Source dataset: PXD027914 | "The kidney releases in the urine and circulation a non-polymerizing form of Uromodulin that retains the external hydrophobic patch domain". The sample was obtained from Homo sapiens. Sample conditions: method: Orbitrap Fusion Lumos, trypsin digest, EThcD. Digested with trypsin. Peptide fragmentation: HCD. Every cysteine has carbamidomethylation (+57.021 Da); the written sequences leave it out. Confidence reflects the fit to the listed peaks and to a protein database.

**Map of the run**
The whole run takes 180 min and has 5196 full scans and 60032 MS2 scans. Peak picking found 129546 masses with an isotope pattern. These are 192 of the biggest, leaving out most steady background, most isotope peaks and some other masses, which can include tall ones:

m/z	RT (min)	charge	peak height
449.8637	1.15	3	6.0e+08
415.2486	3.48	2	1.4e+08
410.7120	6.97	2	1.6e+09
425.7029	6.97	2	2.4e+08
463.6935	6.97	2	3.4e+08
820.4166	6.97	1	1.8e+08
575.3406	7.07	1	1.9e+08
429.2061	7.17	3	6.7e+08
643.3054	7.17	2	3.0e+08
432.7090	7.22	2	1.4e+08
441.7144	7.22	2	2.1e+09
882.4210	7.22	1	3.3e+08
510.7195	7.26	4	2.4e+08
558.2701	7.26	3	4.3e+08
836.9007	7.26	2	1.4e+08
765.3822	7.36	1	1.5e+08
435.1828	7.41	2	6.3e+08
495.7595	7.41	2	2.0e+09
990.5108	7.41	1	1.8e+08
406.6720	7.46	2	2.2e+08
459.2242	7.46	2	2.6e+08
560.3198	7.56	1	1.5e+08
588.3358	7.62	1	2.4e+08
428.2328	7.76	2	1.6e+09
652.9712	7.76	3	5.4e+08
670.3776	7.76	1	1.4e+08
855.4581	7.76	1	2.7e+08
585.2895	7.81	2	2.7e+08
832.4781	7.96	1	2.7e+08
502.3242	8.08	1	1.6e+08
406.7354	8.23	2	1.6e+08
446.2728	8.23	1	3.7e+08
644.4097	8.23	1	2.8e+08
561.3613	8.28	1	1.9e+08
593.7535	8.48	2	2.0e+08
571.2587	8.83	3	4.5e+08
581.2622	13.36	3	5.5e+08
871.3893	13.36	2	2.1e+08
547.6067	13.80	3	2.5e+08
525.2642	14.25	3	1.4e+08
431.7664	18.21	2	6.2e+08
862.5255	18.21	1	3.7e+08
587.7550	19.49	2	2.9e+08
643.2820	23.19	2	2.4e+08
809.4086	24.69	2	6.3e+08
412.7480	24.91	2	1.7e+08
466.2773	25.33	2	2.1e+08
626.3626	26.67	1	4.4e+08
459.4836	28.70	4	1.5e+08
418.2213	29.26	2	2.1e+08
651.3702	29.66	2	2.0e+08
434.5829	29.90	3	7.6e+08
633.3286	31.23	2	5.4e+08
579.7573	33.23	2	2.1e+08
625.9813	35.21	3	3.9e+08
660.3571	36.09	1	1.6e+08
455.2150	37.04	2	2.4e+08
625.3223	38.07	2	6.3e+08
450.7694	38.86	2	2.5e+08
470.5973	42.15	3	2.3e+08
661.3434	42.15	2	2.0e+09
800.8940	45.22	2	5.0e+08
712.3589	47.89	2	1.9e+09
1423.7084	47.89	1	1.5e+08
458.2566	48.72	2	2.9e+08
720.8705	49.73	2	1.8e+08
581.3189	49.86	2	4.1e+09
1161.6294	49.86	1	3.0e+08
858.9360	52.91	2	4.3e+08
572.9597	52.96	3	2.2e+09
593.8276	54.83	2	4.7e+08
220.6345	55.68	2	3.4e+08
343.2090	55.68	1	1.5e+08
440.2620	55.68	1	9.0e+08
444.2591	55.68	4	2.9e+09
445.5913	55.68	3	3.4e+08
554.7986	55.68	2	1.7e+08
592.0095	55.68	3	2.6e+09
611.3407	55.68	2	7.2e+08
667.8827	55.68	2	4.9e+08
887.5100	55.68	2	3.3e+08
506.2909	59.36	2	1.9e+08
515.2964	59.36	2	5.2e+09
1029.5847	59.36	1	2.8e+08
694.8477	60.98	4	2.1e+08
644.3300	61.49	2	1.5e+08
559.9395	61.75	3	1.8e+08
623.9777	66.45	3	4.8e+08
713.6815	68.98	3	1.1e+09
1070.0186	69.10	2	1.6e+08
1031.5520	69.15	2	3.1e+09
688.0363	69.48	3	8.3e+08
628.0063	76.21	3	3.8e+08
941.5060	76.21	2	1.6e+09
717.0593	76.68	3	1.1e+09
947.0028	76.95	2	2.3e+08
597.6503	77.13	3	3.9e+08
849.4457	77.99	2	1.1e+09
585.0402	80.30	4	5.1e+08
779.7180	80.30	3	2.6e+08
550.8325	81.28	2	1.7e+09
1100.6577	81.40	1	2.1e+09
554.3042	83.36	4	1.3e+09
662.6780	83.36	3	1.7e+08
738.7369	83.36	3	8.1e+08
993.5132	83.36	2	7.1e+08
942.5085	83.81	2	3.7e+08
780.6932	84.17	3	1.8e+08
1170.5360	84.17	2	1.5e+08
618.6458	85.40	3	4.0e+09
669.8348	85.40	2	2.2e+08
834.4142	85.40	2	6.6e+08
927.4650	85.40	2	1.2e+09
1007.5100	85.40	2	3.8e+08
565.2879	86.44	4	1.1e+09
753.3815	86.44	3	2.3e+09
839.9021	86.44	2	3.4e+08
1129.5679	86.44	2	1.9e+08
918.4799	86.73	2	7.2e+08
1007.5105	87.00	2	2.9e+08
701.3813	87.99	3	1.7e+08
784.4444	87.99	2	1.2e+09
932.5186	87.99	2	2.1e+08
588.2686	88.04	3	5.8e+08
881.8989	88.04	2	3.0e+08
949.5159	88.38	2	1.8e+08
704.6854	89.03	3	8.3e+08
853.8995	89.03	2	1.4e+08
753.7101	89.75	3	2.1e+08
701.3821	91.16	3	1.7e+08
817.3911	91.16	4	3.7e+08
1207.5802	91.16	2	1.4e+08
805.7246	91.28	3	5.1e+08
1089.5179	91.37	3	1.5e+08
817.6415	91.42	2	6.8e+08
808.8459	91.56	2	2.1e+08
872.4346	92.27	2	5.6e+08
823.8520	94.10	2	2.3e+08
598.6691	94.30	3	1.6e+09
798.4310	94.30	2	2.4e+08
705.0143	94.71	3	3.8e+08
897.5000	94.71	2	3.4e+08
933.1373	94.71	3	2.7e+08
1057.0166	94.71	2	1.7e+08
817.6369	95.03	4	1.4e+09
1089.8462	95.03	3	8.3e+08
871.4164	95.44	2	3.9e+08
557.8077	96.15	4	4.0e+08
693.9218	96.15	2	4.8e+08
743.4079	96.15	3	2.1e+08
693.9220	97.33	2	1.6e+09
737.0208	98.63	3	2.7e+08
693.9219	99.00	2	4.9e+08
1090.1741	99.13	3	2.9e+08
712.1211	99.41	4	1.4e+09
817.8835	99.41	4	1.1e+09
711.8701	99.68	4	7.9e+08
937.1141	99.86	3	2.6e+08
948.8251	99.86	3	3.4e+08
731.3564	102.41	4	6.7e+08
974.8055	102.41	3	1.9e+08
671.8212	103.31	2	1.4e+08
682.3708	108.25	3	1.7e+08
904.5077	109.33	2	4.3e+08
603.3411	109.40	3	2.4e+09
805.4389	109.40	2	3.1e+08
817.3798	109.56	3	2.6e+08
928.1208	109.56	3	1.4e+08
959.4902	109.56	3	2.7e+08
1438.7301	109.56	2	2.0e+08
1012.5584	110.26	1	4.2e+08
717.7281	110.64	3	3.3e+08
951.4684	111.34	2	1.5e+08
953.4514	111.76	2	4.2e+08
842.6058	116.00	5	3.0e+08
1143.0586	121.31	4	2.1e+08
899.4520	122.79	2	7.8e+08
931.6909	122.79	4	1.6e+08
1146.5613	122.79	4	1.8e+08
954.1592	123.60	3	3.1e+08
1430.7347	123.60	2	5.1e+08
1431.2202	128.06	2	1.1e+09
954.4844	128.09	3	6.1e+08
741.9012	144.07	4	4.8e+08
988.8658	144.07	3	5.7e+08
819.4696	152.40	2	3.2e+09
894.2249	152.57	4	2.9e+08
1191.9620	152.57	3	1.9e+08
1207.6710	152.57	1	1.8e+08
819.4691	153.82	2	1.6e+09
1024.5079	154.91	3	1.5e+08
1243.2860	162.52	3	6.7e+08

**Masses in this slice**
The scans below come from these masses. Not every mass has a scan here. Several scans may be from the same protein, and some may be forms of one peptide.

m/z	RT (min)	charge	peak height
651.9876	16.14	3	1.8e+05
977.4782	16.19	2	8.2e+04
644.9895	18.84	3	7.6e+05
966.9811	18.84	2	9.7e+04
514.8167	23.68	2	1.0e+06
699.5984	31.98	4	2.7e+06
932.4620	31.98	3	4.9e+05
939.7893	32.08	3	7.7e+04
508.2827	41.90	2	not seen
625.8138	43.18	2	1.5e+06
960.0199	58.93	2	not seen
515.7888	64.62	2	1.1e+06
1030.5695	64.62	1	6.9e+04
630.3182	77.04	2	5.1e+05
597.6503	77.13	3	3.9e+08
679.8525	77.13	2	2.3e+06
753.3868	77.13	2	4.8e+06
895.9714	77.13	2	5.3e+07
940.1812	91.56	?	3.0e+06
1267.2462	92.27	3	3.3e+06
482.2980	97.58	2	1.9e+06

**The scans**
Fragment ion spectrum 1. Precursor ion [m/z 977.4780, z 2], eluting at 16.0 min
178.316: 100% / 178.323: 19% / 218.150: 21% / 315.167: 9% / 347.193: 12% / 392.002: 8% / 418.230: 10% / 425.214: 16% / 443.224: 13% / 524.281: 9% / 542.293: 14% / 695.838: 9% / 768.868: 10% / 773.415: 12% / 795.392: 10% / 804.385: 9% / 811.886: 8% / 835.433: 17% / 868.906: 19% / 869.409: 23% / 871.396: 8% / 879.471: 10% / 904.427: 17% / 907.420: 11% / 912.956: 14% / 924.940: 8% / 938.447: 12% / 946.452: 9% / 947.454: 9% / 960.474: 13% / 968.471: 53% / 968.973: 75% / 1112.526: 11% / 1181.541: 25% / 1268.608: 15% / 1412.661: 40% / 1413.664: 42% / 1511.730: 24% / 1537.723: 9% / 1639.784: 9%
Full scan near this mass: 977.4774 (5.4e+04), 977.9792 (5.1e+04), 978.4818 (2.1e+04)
Marked peaks: {"precursor-NH3++": 968.97, "precursor-H2O++": 968.47, "y14+ 13C": 1413.66, "y14+": 1412.66, "b12+": 1181.54, "y15+": 1511.73, "b17++ 13C": 869.41, "y2+": 218.15, "b17++": 868.91, "b18++": 904.43, "b4-H2O+": 425.21, "y12+": 1268.61, "b5+": 542.29, "y18++": 912.96, "b4+": 443.22, "y7+": 773.42, "y3+": 347.19, "y10+": 1112.53, "b15++": 768.87, "y4+": 418.23, "y16+": 1639.78, "b5-H2O+": 524.28, "b3+": 315.17, "b14-H2O++": 695.84, "b16++": 804.39, "y16-NH3++": 811.89}
Leading candidate: EGKQVGSGVTTDQVQAEAK with a sodium ion in place of a proton (+21.982 Da) (unlocalised)
Probability: 90%
From: Immunoglobulin heavy constant mu (IGHM, P01871) (or a close relative)

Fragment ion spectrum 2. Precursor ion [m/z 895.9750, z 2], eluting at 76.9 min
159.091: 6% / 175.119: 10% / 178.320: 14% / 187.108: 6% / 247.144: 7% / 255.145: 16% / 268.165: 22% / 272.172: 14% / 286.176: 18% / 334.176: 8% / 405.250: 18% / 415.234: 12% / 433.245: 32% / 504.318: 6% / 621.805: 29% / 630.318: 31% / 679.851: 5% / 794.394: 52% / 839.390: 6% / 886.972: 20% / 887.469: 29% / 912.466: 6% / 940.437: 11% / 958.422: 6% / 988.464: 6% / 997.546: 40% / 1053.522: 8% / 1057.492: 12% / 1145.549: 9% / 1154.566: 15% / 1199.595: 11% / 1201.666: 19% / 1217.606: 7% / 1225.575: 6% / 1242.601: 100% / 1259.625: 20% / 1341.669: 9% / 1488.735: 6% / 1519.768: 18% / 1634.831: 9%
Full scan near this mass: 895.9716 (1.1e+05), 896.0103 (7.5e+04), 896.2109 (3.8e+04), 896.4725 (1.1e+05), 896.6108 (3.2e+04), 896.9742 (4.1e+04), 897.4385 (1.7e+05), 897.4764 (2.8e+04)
Marked peaks: {"y11-NH3+": 1242.60, "y7+": 794.39, "b9+": 997.55, "b4+": 433.25, "y11++": 630.32, "precursor-H2O++ 13C": 887.47, "y11-NH3++": 621.81, "b3-H2O+": 268.17, "y11+": 1259.63, "precursor-H2O++": 886.97, "a4+": 405.25, "b14+": 1519.77, "b3+": 286.18, "y2-NH3+": 255.15, "y2+": 272.17, "b4-H2O+": 415.23, "y1+": 175.12, "y10-NH3+": 1145.55, "y12-NH3+": 1341.67, "int SVF": 334.18, "int VF": 247.14, "y13-NH3+": 1488.74, "b2+": 187.11, "y12++": 679.85}
Leading candidate: VSVFVPPRDGFFGNPR
Probability: 90%
From: Immunoglobulin heavy constant mu (IGHM, P01871) (or a close relative)

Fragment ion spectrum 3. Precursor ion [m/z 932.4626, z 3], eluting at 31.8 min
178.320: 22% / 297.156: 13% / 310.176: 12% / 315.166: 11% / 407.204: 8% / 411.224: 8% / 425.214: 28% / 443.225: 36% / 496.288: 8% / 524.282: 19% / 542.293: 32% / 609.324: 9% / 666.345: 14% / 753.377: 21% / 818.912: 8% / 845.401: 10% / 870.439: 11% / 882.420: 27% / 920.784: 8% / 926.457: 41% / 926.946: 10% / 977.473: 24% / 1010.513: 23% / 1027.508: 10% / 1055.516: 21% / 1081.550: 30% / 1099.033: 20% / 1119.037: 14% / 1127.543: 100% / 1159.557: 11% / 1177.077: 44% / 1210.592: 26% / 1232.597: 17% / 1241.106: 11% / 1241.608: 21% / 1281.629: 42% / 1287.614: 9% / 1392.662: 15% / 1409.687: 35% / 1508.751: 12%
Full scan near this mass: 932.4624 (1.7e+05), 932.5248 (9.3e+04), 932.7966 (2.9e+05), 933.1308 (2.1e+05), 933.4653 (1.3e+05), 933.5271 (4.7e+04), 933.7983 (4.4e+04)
Compared with scan 1, the neutral mass is about 841.42 Da heavier. The peaks in common include scan 1's b3+, b4+ and b5+.
Marked peaks: {"y22++": 1127.54, "y23++": 1177.08, "y12+": 1281.63, "precursor-H2O+++": 926.46, "b4+": 443.23, "y13+": 1409.69, "b5+": 542.29, "y10+": 1081.55, "b4-H2O+": 425.21, "y8+": 882.42, "y11+": 1210.59, "y18++": 977.47, "y9+": 1010.51, "y7+": 753.38, "y20++": 1055.52, "y24++ 13C": 1241.61, "y21++": 1099.03, "b5-H2O+": 524.28, "y24-NH3++": 1232.60, "y13-NH3+": 1392.66, "y22-NH3++": 1119.04, "y6+": 666.35, "b3-H2O+": 297.16, "y2+": 310.18, "y14+": 1508.75, "y25+++": 870.44, "y24++": 1241.11, "b3+": 315.17, "b12+": 1159.56, "y17++": 926.95, "b11-NH3+": 1027.51, "y5+": 609.32, "b13+": 1287.61, "y3+": 411.22, "y15++": 818.91}
Leading candidate: EGKQVGSGVTTDQVQAEAKESGPTTYK
Probability: 99%
From: Immunoglobulin heavy constant mu (IGHM, P01871) (or a close relative)

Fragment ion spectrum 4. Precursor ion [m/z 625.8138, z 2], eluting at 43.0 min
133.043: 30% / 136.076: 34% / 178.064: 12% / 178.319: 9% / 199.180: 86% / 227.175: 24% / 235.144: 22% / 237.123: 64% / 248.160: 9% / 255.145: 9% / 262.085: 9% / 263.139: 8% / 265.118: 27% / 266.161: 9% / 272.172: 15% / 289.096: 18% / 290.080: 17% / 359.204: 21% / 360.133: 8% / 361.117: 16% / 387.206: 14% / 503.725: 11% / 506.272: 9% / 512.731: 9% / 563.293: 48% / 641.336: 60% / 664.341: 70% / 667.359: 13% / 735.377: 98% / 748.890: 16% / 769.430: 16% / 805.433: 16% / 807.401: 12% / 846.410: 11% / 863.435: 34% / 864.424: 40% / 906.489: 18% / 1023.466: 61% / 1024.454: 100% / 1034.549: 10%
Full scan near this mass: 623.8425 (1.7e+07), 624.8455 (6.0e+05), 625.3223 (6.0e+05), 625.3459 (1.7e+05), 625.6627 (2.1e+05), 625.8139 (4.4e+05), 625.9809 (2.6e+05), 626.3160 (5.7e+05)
Marked peaks: {"y9+": 1024.45, "y7+": 735.38, "a2+": 199.18, "y6+": 664.34, "y5+": 563.29, "y8+": 864.42, "imm C(cam)": 133.04, "b2+": 227.18, "y3+": 359.20, "int CQ[Deamidated]": 290.08, "int CQ[Deamidated]A": 361.12, "y2+": 272.17, "b3+": 387.21, "y9-H2O++": 503.73, "y8-H2O+": 846.41, "y4+": 506.27, "y2-NH3+": 255.15, "y9++": 512.73, "int CQ[Deamidated]-CO": 262.09}
Leading candidate: LICQ[Deamidated]ATGFSPR
Probability: 99%
From: Immunoglobulin heavy constant mu (IGHM, P01871) (or a close relative)

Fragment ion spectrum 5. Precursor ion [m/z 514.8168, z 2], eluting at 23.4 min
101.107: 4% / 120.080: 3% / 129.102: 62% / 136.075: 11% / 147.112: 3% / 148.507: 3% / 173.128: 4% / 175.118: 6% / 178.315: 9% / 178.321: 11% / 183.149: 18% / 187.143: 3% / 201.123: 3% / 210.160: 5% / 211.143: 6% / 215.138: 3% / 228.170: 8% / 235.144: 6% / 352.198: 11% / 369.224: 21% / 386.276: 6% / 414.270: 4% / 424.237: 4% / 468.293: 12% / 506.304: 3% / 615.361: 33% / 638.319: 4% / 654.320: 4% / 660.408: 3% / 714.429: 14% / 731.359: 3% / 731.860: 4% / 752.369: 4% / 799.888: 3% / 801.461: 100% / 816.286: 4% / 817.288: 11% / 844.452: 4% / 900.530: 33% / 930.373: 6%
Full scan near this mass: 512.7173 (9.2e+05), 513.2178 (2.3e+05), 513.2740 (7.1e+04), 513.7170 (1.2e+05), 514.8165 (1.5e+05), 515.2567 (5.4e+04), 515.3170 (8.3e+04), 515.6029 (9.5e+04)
Marked peaks: {"y7+": 801.46, "y8+": 900.53, "y5+": 615.36, "y3+": 369.22, "y6+": 714.43, "y4+": 468.29, "y3-NH3+": 352.20, "b2+": 228.17, "b2-NH3+": 211.14, "a4+": 386.28, "y1+": 175.12, "b2-H2O+": 210.16, "b4+": 414.27, "a1+": 101.11, "precursor-NH3++": 506.30, "imm F": 120.08, "b6+": 660.41}
Leading candidate: KVSVFVPPR
Probability: 99%
From: Immunoglobulin heavy constant mu (IGHM, P01871) (or a close relative)

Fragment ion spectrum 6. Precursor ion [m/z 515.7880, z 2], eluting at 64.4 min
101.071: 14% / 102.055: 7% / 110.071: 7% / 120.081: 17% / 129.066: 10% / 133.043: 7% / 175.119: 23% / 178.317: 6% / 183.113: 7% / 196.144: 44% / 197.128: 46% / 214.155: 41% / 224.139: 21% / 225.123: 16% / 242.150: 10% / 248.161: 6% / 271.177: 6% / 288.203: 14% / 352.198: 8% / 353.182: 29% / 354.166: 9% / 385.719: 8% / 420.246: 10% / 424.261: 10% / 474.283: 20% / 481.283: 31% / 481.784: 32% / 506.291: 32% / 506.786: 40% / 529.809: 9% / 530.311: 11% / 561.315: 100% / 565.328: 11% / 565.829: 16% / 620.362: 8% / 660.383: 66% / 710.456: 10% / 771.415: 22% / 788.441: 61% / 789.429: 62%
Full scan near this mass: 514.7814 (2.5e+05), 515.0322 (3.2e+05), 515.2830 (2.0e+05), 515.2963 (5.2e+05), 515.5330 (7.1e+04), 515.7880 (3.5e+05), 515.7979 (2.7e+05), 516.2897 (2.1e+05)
Marked peaks: {"y4+": 561.32, "y5+": 660.38, "y6+": 789.43, "a2+": 214.16, "precursor-H2O++": 506.79, "b3-H2O+": 353.18, "y1+": 175.12, "y6-H2O+": 771.42, "b2-H2O+": 224.14, "y3+": 474.28, "b2-NH3+": 225.12, "a1+": 101.07, "y2+": 288.20, "b2+": 242.15, "b3-NH3+": 354.17, "y2-NH3+": 271.18}
Leading candidate: QIQ[Deamidated]VSWLR
Probability: 98%
From: Immunoglobulin heavy constant mu (IGHM, P01871)

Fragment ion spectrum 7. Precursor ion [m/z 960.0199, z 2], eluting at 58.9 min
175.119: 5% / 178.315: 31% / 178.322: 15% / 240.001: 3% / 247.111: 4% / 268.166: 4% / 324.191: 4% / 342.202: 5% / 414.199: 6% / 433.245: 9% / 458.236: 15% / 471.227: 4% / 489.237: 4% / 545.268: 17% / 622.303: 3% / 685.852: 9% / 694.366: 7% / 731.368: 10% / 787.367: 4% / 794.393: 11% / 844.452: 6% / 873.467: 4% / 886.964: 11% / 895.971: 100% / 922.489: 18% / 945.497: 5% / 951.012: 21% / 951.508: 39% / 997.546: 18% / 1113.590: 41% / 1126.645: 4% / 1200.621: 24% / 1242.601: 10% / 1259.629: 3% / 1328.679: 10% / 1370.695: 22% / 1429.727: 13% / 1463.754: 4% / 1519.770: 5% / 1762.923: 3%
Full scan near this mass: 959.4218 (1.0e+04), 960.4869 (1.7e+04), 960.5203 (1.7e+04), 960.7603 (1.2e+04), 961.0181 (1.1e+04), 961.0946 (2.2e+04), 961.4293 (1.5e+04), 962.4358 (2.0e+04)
Against scan 2, this peptide measures about 128.09 Da heavier. Shared peaks include that scan's b4+, b9+ and b14+. Moved by the same mass, divided by the ion's charge: that scan's y7+ to 922.49 (y8+ here), y11++ to 694.37 (y12++ here).
Marked peaks: {"precursor-NH3++": 951.51, "y12-NH3+": 1370.70, "precursor-H2O++": 951.01, "y8+": 922.49, "b9+": 997.55, "b16++": 886.96, "b4+": 433.25, "y12-NH3++": 685.85, "y12++": 694.37, "b14+": 1519.77, "b3-H2O+": 268.17}
Leading candidate: VSVFVPPRDGFFGNPRK
Probability: 90%
From: Immunoglobulin heavy constant mu (IGHM, P01871) (or a close relative)

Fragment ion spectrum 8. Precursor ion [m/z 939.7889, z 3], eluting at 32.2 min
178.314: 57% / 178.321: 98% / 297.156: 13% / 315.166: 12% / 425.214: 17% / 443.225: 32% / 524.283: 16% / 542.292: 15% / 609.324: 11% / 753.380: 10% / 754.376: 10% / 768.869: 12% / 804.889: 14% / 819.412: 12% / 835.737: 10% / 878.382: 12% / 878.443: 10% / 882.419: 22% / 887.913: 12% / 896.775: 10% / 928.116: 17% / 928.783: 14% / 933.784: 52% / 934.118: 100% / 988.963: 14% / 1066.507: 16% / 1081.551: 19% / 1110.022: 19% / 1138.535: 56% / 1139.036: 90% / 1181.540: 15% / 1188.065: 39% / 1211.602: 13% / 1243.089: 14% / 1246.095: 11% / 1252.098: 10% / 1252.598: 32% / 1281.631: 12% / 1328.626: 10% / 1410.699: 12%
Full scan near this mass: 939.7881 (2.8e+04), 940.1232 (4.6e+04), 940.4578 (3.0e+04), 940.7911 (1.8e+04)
Marked peaks: {"precursor-NH3+++": 934.12, "y22++ 13C": 1139.04, "y22++": 1138.54, "precursor-H2O+++": 933.78, "y23++": 1188.07, "b4+": 443.23, "y8+": 882.42, "y21++": 1110.02, "y10+": 1081.55, "b4-H2O+": 425.21, "y20++": 1066.51, "b5-H2O+": 524.28, "b5+": 542.29, "b12+": 1181.54, "y24-H2O++": 1243.09, "b3-H2O+": 297.16, "y12+": 1281.63, "b3+": 315.17, "b15++": 768.87, "y5+": 609.32, "y24++": 1252.10, "y26+++": 896.78, "y7+": 753.38}
Leading candidate: EGKQVGSGVTTDQVQAEAKESGPTTYK plus a sodium ion in place of a proton (+21.982 Da), site not determined
Probability: 40%
From: Immunoglobulin heavy constant mu (IGHM, P01871) (or a close relative), if the peptide is right

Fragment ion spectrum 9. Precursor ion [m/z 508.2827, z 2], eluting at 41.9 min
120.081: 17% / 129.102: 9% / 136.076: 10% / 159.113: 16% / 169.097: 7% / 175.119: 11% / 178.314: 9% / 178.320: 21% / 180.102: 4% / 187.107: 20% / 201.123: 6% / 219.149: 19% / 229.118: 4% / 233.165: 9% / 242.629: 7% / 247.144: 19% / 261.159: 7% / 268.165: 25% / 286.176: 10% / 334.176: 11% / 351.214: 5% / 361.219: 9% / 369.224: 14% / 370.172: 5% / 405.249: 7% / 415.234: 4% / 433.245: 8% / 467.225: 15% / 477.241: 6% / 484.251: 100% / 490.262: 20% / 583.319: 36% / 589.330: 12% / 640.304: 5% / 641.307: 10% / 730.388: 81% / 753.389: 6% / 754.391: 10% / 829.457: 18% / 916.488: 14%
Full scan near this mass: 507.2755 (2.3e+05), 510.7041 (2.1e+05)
Compared with scan 2, the neutral mass is about 775.38 Da lighter. Recurring here: scan 2's b2+, b3+ and b4+. Moved by the same mass, divided by the ion's charge: scan 2's y11+ to 484.25 (y4+ here), y11++ to 242.63 (y4++ here).
Marked peaks: {"y4+": 484.25, "y6+": 730.39, "y5+": 583.32, "b3-H2O+": 268.17, "b2+": 187.11, "int VF": 247.14, "int VF-CO": 219.15, "y7+": 829.46, "imm F": 120.08, "a2+": 159.11, "y4-NH3+": 467.23, "y8+": 916.49, "int SVF": 334.18, "b3+": 286.18, "b4+": 433.25, "b2-H2O+": 169.10, "a4+": 405.25, "y4++": 242.63, "int PPR": 351.21, "y3-NH3+": 370.17, "y7++": 415.23}
Leading candidate: VSVFVPPRD
Probability: 99%
From: Immunoglobulin heavy constant mu (IGHM, P01871) (or a close relative)

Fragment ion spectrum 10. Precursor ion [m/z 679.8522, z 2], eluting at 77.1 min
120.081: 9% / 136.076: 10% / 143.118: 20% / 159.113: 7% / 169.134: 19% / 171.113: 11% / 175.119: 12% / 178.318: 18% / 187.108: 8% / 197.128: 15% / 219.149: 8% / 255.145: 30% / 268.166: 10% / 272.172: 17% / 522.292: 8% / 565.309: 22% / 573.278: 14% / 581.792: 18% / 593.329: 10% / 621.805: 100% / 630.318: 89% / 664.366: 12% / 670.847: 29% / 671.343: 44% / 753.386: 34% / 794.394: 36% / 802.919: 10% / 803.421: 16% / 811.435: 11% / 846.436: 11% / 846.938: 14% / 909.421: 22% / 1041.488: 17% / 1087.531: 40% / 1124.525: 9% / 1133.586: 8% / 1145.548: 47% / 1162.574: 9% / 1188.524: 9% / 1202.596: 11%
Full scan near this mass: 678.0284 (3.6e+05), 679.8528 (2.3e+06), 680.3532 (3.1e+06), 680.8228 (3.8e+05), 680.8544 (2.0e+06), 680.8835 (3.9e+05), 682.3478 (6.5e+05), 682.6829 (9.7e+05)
Compared with scan 2, the neutral mass is about 432.25 Da lighter. The two peak together, so the shorter may have broken off the longer in the ion source. Recurring here: that scan's y1+, y2+, y7+ and y11++. Moved by the same mass: scan 2's b9+ to 565.31 (b5+ here), b14+ to 1087.53 (b10+ here).
Marked peaks: {"y11-NH3++": 621.81, "y11++": 630.32, "y10-NH3+": 1145.55, "precursor-NH3++": 671.34, "b10+": 1087.53, "y7+": 794.39, "y2-NH3+": 255.15, "precursor-H2O++": 670.85, "y8+": 909.42, "b5+": 565.31, "a2+": 169.13, "y10++": 581.79, "y2+": 272.17, "b2+": 197.13, "y5-NH3+": 573.28, "y1+": 175.12, "imm F": 120.08, "y10+": 1162.57}
Leading candidate: VPPRDGFFGNPR
Probability: 99%
From: Immunoglobulin heavy constant mu (IGHM, P01871) (or a close relative)

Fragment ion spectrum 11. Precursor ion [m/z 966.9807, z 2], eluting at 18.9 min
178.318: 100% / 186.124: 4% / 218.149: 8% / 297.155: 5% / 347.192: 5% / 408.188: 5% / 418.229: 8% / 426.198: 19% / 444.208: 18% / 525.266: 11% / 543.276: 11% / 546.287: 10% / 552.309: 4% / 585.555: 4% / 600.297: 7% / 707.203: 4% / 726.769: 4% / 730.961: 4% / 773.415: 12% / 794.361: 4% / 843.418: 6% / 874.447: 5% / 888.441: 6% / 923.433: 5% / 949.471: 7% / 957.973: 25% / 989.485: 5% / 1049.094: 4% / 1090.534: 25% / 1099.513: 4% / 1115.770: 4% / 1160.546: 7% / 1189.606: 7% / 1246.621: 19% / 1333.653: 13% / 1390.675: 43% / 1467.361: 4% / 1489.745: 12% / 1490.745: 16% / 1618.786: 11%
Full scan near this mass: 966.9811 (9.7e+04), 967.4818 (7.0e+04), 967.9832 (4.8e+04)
Compared with scan 1, this peptide measures about 20.99 Da lighter. Shared peaks include scan 1's y2+, y3+, y4+ and y7+. Shifted by that mass: scan 1's b12+ to 1160.55, y16+ to 1618.79.
Marked peaks: {"y14+": 1390.68, "precursor-H2O++": 957.97, "y10+": 1090.53, "b4-H2O+": 426.20, "y12+": 1246.62, "b4+": 444.21, "y15+ 13C": 1490.75, "y13+": 1333.65, "y7+": 773.42, "y15+": 1489.75, "y16+": 1618.79, "b5-H2O+": 525.27, "b5+": 543.28, "y5+": 546.29, "y4+": 418.23, "y2+": 218.15, "b6+": 600.30, "b12+": 1160.55, "y11+": 1189.61, "b9+": 843.42, "y8+": 888.44, "y9+": 989.49, "b3-H2O+": 297.16, "y3+": 347.19, "int GK": 186.12}
Leading candidate: EGKQ[Deamidated]VGSGVTTDQVQAEAK
Probability: 99%
From: Immunoglobulin heavy constant mu (IGHM, P01871) (or a close relative)

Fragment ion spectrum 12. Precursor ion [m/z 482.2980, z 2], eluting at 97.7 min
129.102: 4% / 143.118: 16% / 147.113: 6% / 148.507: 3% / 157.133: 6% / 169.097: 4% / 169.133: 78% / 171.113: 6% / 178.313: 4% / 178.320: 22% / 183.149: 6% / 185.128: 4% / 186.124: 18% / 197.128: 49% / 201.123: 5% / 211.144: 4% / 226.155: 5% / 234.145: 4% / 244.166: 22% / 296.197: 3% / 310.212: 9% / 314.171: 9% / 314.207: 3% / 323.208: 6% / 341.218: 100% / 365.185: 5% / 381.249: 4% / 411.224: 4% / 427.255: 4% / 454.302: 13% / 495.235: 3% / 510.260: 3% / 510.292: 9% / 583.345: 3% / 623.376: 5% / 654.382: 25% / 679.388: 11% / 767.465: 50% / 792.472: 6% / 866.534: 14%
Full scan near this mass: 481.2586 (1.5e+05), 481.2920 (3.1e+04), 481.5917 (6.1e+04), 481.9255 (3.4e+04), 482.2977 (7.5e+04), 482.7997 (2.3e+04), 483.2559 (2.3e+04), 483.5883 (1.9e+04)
Marked peaks: {"y3+": 341.22, "a2+": 169.13, "y7+": 767.47, "b2+": 197.13, "y6+": 654.38, "y2+": 244.17, "y8+": 866.53, "y4+": 454.30, "int IAE": 314.17, "b5+": 510.29, "b3+": 310.21, "y3-H2O+": 323.21, "int LP-CO": 183.15, "y1+": 147.11, "int IA-CO": 157.13, "b6+": 623.38, "y2-H2O+": 226.16, "int LP": 211.14, "int IA": 185.13, "y1-H2O+": 129.10, "int AELP": 411.22, "int IAEL": 427.26, "b4+": 381.25, "y5+": 583.35}
Leading candidate: PVIAELPPK
Probability: 99%
From: Immunoglobulin heavy constant mu (IGHM, P01871) (or a close relative)

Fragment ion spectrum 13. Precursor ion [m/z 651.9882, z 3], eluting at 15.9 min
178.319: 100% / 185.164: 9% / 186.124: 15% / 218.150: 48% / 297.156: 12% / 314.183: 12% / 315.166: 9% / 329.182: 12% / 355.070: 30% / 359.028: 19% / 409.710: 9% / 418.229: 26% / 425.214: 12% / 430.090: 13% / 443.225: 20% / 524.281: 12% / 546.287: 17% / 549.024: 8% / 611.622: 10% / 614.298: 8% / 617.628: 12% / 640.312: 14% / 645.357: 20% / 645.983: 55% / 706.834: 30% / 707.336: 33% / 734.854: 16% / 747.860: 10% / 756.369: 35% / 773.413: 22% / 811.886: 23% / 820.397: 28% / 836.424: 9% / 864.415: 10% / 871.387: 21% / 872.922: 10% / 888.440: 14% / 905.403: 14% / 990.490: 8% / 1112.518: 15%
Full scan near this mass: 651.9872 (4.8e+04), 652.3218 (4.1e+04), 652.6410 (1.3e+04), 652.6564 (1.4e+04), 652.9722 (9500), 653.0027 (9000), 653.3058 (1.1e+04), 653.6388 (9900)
The same neutral mass as scan 1, in a different charge state and at about the same time. Shared peaks include scan 1's b3+, b4+, y2+, y4+, y7+ and y10+.
Marked peaks: {"precursor-H2O+++": 645.98, "y2+": 218.15, "y15++": 756.37, "y14++ 13C": 707.34, "y14++": 706.83, "y16++": 820.40, "y4+": 418.23, "y16-NH3++": 811.89, "y7+": 773.41, "b4+": 443.23, "y6+": 645.36, "y5+": 546.29, "y10+": 1112.52, "int GK": 186.12, "b5-H2O+": 524.28, "b4-H2O+": 425.21, "y3-H2O+": 329.18, "int GKQ": 314.18, "b3-H2O+": 297.16, "y15-NH3++": 747.86, "b3+": 315.17}
Leading candidate: EGKQVGSGVTTDQVQAEAK plus a sodium ion in place of a proton (+21.982 Da), site not determined
Probability: 90%
From: Immunoglobulin heavy constant mu (IGHM, P01871) (or a close relative)

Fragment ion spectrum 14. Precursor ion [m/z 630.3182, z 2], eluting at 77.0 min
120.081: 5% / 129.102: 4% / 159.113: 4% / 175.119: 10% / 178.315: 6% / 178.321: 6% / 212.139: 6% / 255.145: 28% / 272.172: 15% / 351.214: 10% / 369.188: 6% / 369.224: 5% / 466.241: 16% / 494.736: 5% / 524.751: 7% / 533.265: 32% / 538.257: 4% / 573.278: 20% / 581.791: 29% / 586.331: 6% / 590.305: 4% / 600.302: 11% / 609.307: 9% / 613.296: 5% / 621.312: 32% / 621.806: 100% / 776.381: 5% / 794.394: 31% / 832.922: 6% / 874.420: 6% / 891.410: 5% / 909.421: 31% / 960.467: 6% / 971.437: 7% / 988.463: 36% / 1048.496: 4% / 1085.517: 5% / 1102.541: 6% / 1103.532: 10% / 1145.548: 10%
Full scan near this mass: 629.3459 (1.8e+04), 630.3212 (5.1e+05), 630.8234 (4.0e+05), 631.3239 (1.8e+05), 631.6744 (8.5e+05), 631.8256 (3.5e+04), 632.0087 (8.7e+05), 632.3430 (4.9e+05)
Against scan 10, the neutral mass is about 99.07 Da lighter. Shared peaks include scan 10's y1+, y2+, y7+, y8+ and y10++. Shifted by that mass: scan 10's b5+ to 466.24 (b4+ here), b10+ to 988.46 (b9+ here).
Marked peaks: {"precursor-NH3++": 621.81, "b9+": 988.46, "precursor-H2O++": 621.31, "y9++": 533.27, "y7+": 794.39, "y8+": 909.42, "y10++": 581.79, "y2-NH3+": 255.15, "y5-NH3+": 573.28, "b4+": 466.24, "y2+": 272.17, "y10-NH3+": 1145.55, "y1+": 175.12, "b3+": 351.21, "b9-NH3+": 971.44, "y9-NH3++": 524.75, "y6++": 369.19, "a9+": 960.47, "b8+": 874.42, "b9++": 494.74, "b10+": 1085.52, "y8-H2O+": 891.41, "imm F": 120.08, "y9-NH3+": 1048.50, "y5+": 590.31}
Leading candidate: PPRDGFFGNPR
Probability: 99%
From: Immunoglobulin heavy constant mu (IGHM, P01871) (or a close relative)

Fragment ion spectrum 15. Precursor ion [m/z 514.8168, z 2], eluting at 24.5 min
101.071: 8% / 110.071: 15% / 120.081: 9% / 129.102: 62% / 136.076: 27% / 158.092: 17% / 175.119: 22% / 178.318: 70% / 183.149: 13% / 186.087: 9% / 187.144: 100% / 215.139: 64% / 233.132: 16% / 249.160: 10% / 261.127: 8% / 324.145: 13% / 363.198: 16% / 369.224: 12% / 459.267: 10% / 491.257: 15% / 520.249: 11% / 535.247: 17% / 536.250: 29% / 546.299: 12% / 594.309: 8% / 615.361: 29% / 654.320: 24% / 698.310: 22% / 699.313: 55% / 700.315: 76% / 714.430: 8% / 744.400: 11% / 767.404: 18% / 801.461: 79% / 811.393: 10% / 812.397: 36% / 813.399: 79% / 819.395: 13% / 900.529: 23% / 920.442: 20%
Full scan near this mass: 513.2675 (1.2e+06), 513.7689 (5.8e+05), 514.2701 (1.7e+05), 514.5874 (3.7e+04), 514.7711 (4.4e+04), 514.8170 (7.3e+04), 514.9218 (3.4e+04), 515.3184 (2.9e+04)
The same precursor as scan 5. Recurring here: scan 5's y1+, y3+, y5+, y6+, y7+ and y8+.
Marked peaks: {"y7+": 801.46, "y5+": 615.36, "y8+": 900.53, "y1+": 175.12, "y1-NH3+": 158.09, "y3+": 369.22, "imm F": 120.08, "y6+": 714.43}
Leading candidate: KVSVFVPPR
Probability: 99%
From: Immunoglobulin heavy constant mu (IGHM, P01871) (or a close relative)

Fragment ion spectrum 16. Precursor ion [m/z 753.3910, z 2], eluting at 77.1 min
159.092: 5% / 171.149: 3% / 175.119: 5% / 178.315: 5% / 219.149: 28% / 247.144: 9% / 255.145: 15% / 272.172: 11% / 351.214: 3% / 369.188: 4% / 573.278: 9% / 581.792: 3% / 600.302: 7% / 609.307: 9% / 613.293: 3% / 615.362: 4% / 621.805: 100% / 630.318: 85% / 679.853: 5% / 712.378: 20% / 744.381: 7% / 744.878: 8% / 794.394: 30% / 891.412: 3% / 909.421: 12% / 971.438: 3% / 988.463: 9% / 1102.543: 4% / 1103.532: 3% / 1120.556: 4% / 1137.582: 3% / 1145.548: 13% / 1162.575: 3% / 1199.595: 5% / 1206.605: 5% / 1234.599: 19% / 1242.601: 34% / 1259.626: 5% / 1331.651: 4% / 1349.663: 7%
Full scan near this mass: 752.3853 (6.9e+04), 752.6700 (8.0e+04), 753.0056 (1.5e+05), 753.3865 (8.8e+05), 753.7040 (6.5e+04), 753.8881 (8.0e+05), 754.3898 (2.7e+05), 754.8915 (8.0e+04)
Against scan 10, the neutral mass is about 147.08 Da heavier. The two peak together, so the shorter may have broken off the longer in the ion source. The peaks in common include scan 10's y1+, y2+, y7+, y8+, y10+, y10++ and y11++. Shifted by that mass: that scan's b5+ to 712.38 (b6+ here), b10+ to 1234.60 (b11+ here).
Marked peaks: {"y11-NH3++": 621.81, "y11++": 630.32, "y11-NH3+": 1242.60, "y7+": 794.39, "a2+": 219.15, "b6+": 712.38, "b11+": 1234.60, "y2-NH3+": 255.15, "y10-NH3+": 1145.55, "y8+": 909.42, "y2+": 272.17, "b2+": 247.14, "y5-NH3+": 573.28, "precursor-NH3++": 744.88, "precursor-H2O++": 744.38, "y1+": 175.12, "y12++": 679.85, "y11+": 1259.63, "a11+": 1206.61, "b10+": 1120.56, "y6++": 369.19, "b10-H2O+": 1102.54, "b12+": 1331.65, "y10+": 1162.58, "y10++": 581.79, "int PPR": 351.21, "y8-H2O+": 891.41, "b10-NH3+": 1103.53}
Leading candidate: FVPPRDGFFGNPR
Probability: 90%
From: Immunoglobulin heavy constant mu (IGHM, P01871) (or a close relative)

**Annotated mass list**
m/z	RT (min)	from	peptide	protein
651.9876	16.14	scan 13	EGKQVGSGVTTDQVQAEAK and a sodium ion in place of a proton (+21.982 Da), position not fixed by the fragments	IGHM (or a close relative)
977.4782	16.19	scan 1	EGKQVGSGVTTDQVQAEAK with a sodium ion in place of a proton (+21.982 Da); the site is not settled	IGHM (or a close relative)
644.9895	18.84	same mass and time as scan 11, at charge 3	EGKQ[Deamidated]VGSGVTTDQVQAEAK	IGHM (or a close relative)
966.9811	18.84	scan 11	EGKQ[Deamidated]VGSGVTTDQVQAEAK	IGHM (or a close relative)
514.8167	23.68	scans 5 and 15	KVSVFVPPR	IGHM (or a close relative)
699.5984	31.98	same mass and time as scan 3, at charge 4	EGKQVGSGVTTDQVQAEAKESGPTTYK	IGHM (or a close relative)
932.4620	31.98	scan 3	EGKQVGSGVTTDQVQAEAKESGPTTYK	IGHM (or a close relative)
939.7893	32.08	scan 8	EGKQVGSGVTTDQVQAEAKESGPTTYK plus a sodium ion in place of a proton (+21.982 Da), site not determined (only a guess)	IGHM (or a close relative), if the peptide is right
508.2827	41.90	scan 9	VSVFVPPRD	IGHM (or a close relative)
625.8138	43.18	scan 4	LICQ[Deamidated]ATGFSPR	IGHM (or a close relative)
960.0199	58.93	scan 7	VSVFVPPRDGFFGNPRK	IGHM (or a close relative)
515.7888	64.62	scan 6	QIQ[Deamidated]VSWLR	IGHM
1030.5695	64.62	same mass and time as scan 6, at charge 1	QIQ[Deamidated]VSWLR	IGHM
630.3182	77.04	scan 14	PPRDGFFGNPR	IGHM (or a close relative)
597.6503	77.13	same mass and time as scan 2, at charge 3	VSVFVPPRDGFFGNPR	IGHM (or a close relative)
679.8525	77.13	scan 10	VPPRDGFFGNPR	IGHM (or a close relative)
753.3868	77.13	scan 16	FVPPRDGFFGNPR	IGHM (or a close relative)
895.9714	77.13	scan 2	VSVFVPPRDGFFGNPR	IGHM (or a close relative)
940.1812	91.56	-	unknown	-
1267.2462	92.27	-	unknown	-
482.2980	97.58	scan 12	PVIAELPPK	IGHM (or a close relative)

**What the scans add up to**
- Scans 1, 2, 3, 4, 5, 6, 7, 9, 10, 11, 12, 13, 14, 15 and 16: 12 peptides of Immunoglobulin heavy constant mu (IGHM, P01871). These scans cover residues 104-129 and 132-177 of its 474 residues. 11 of the peptides could also come from a close relative. Scan 8 may belong here too.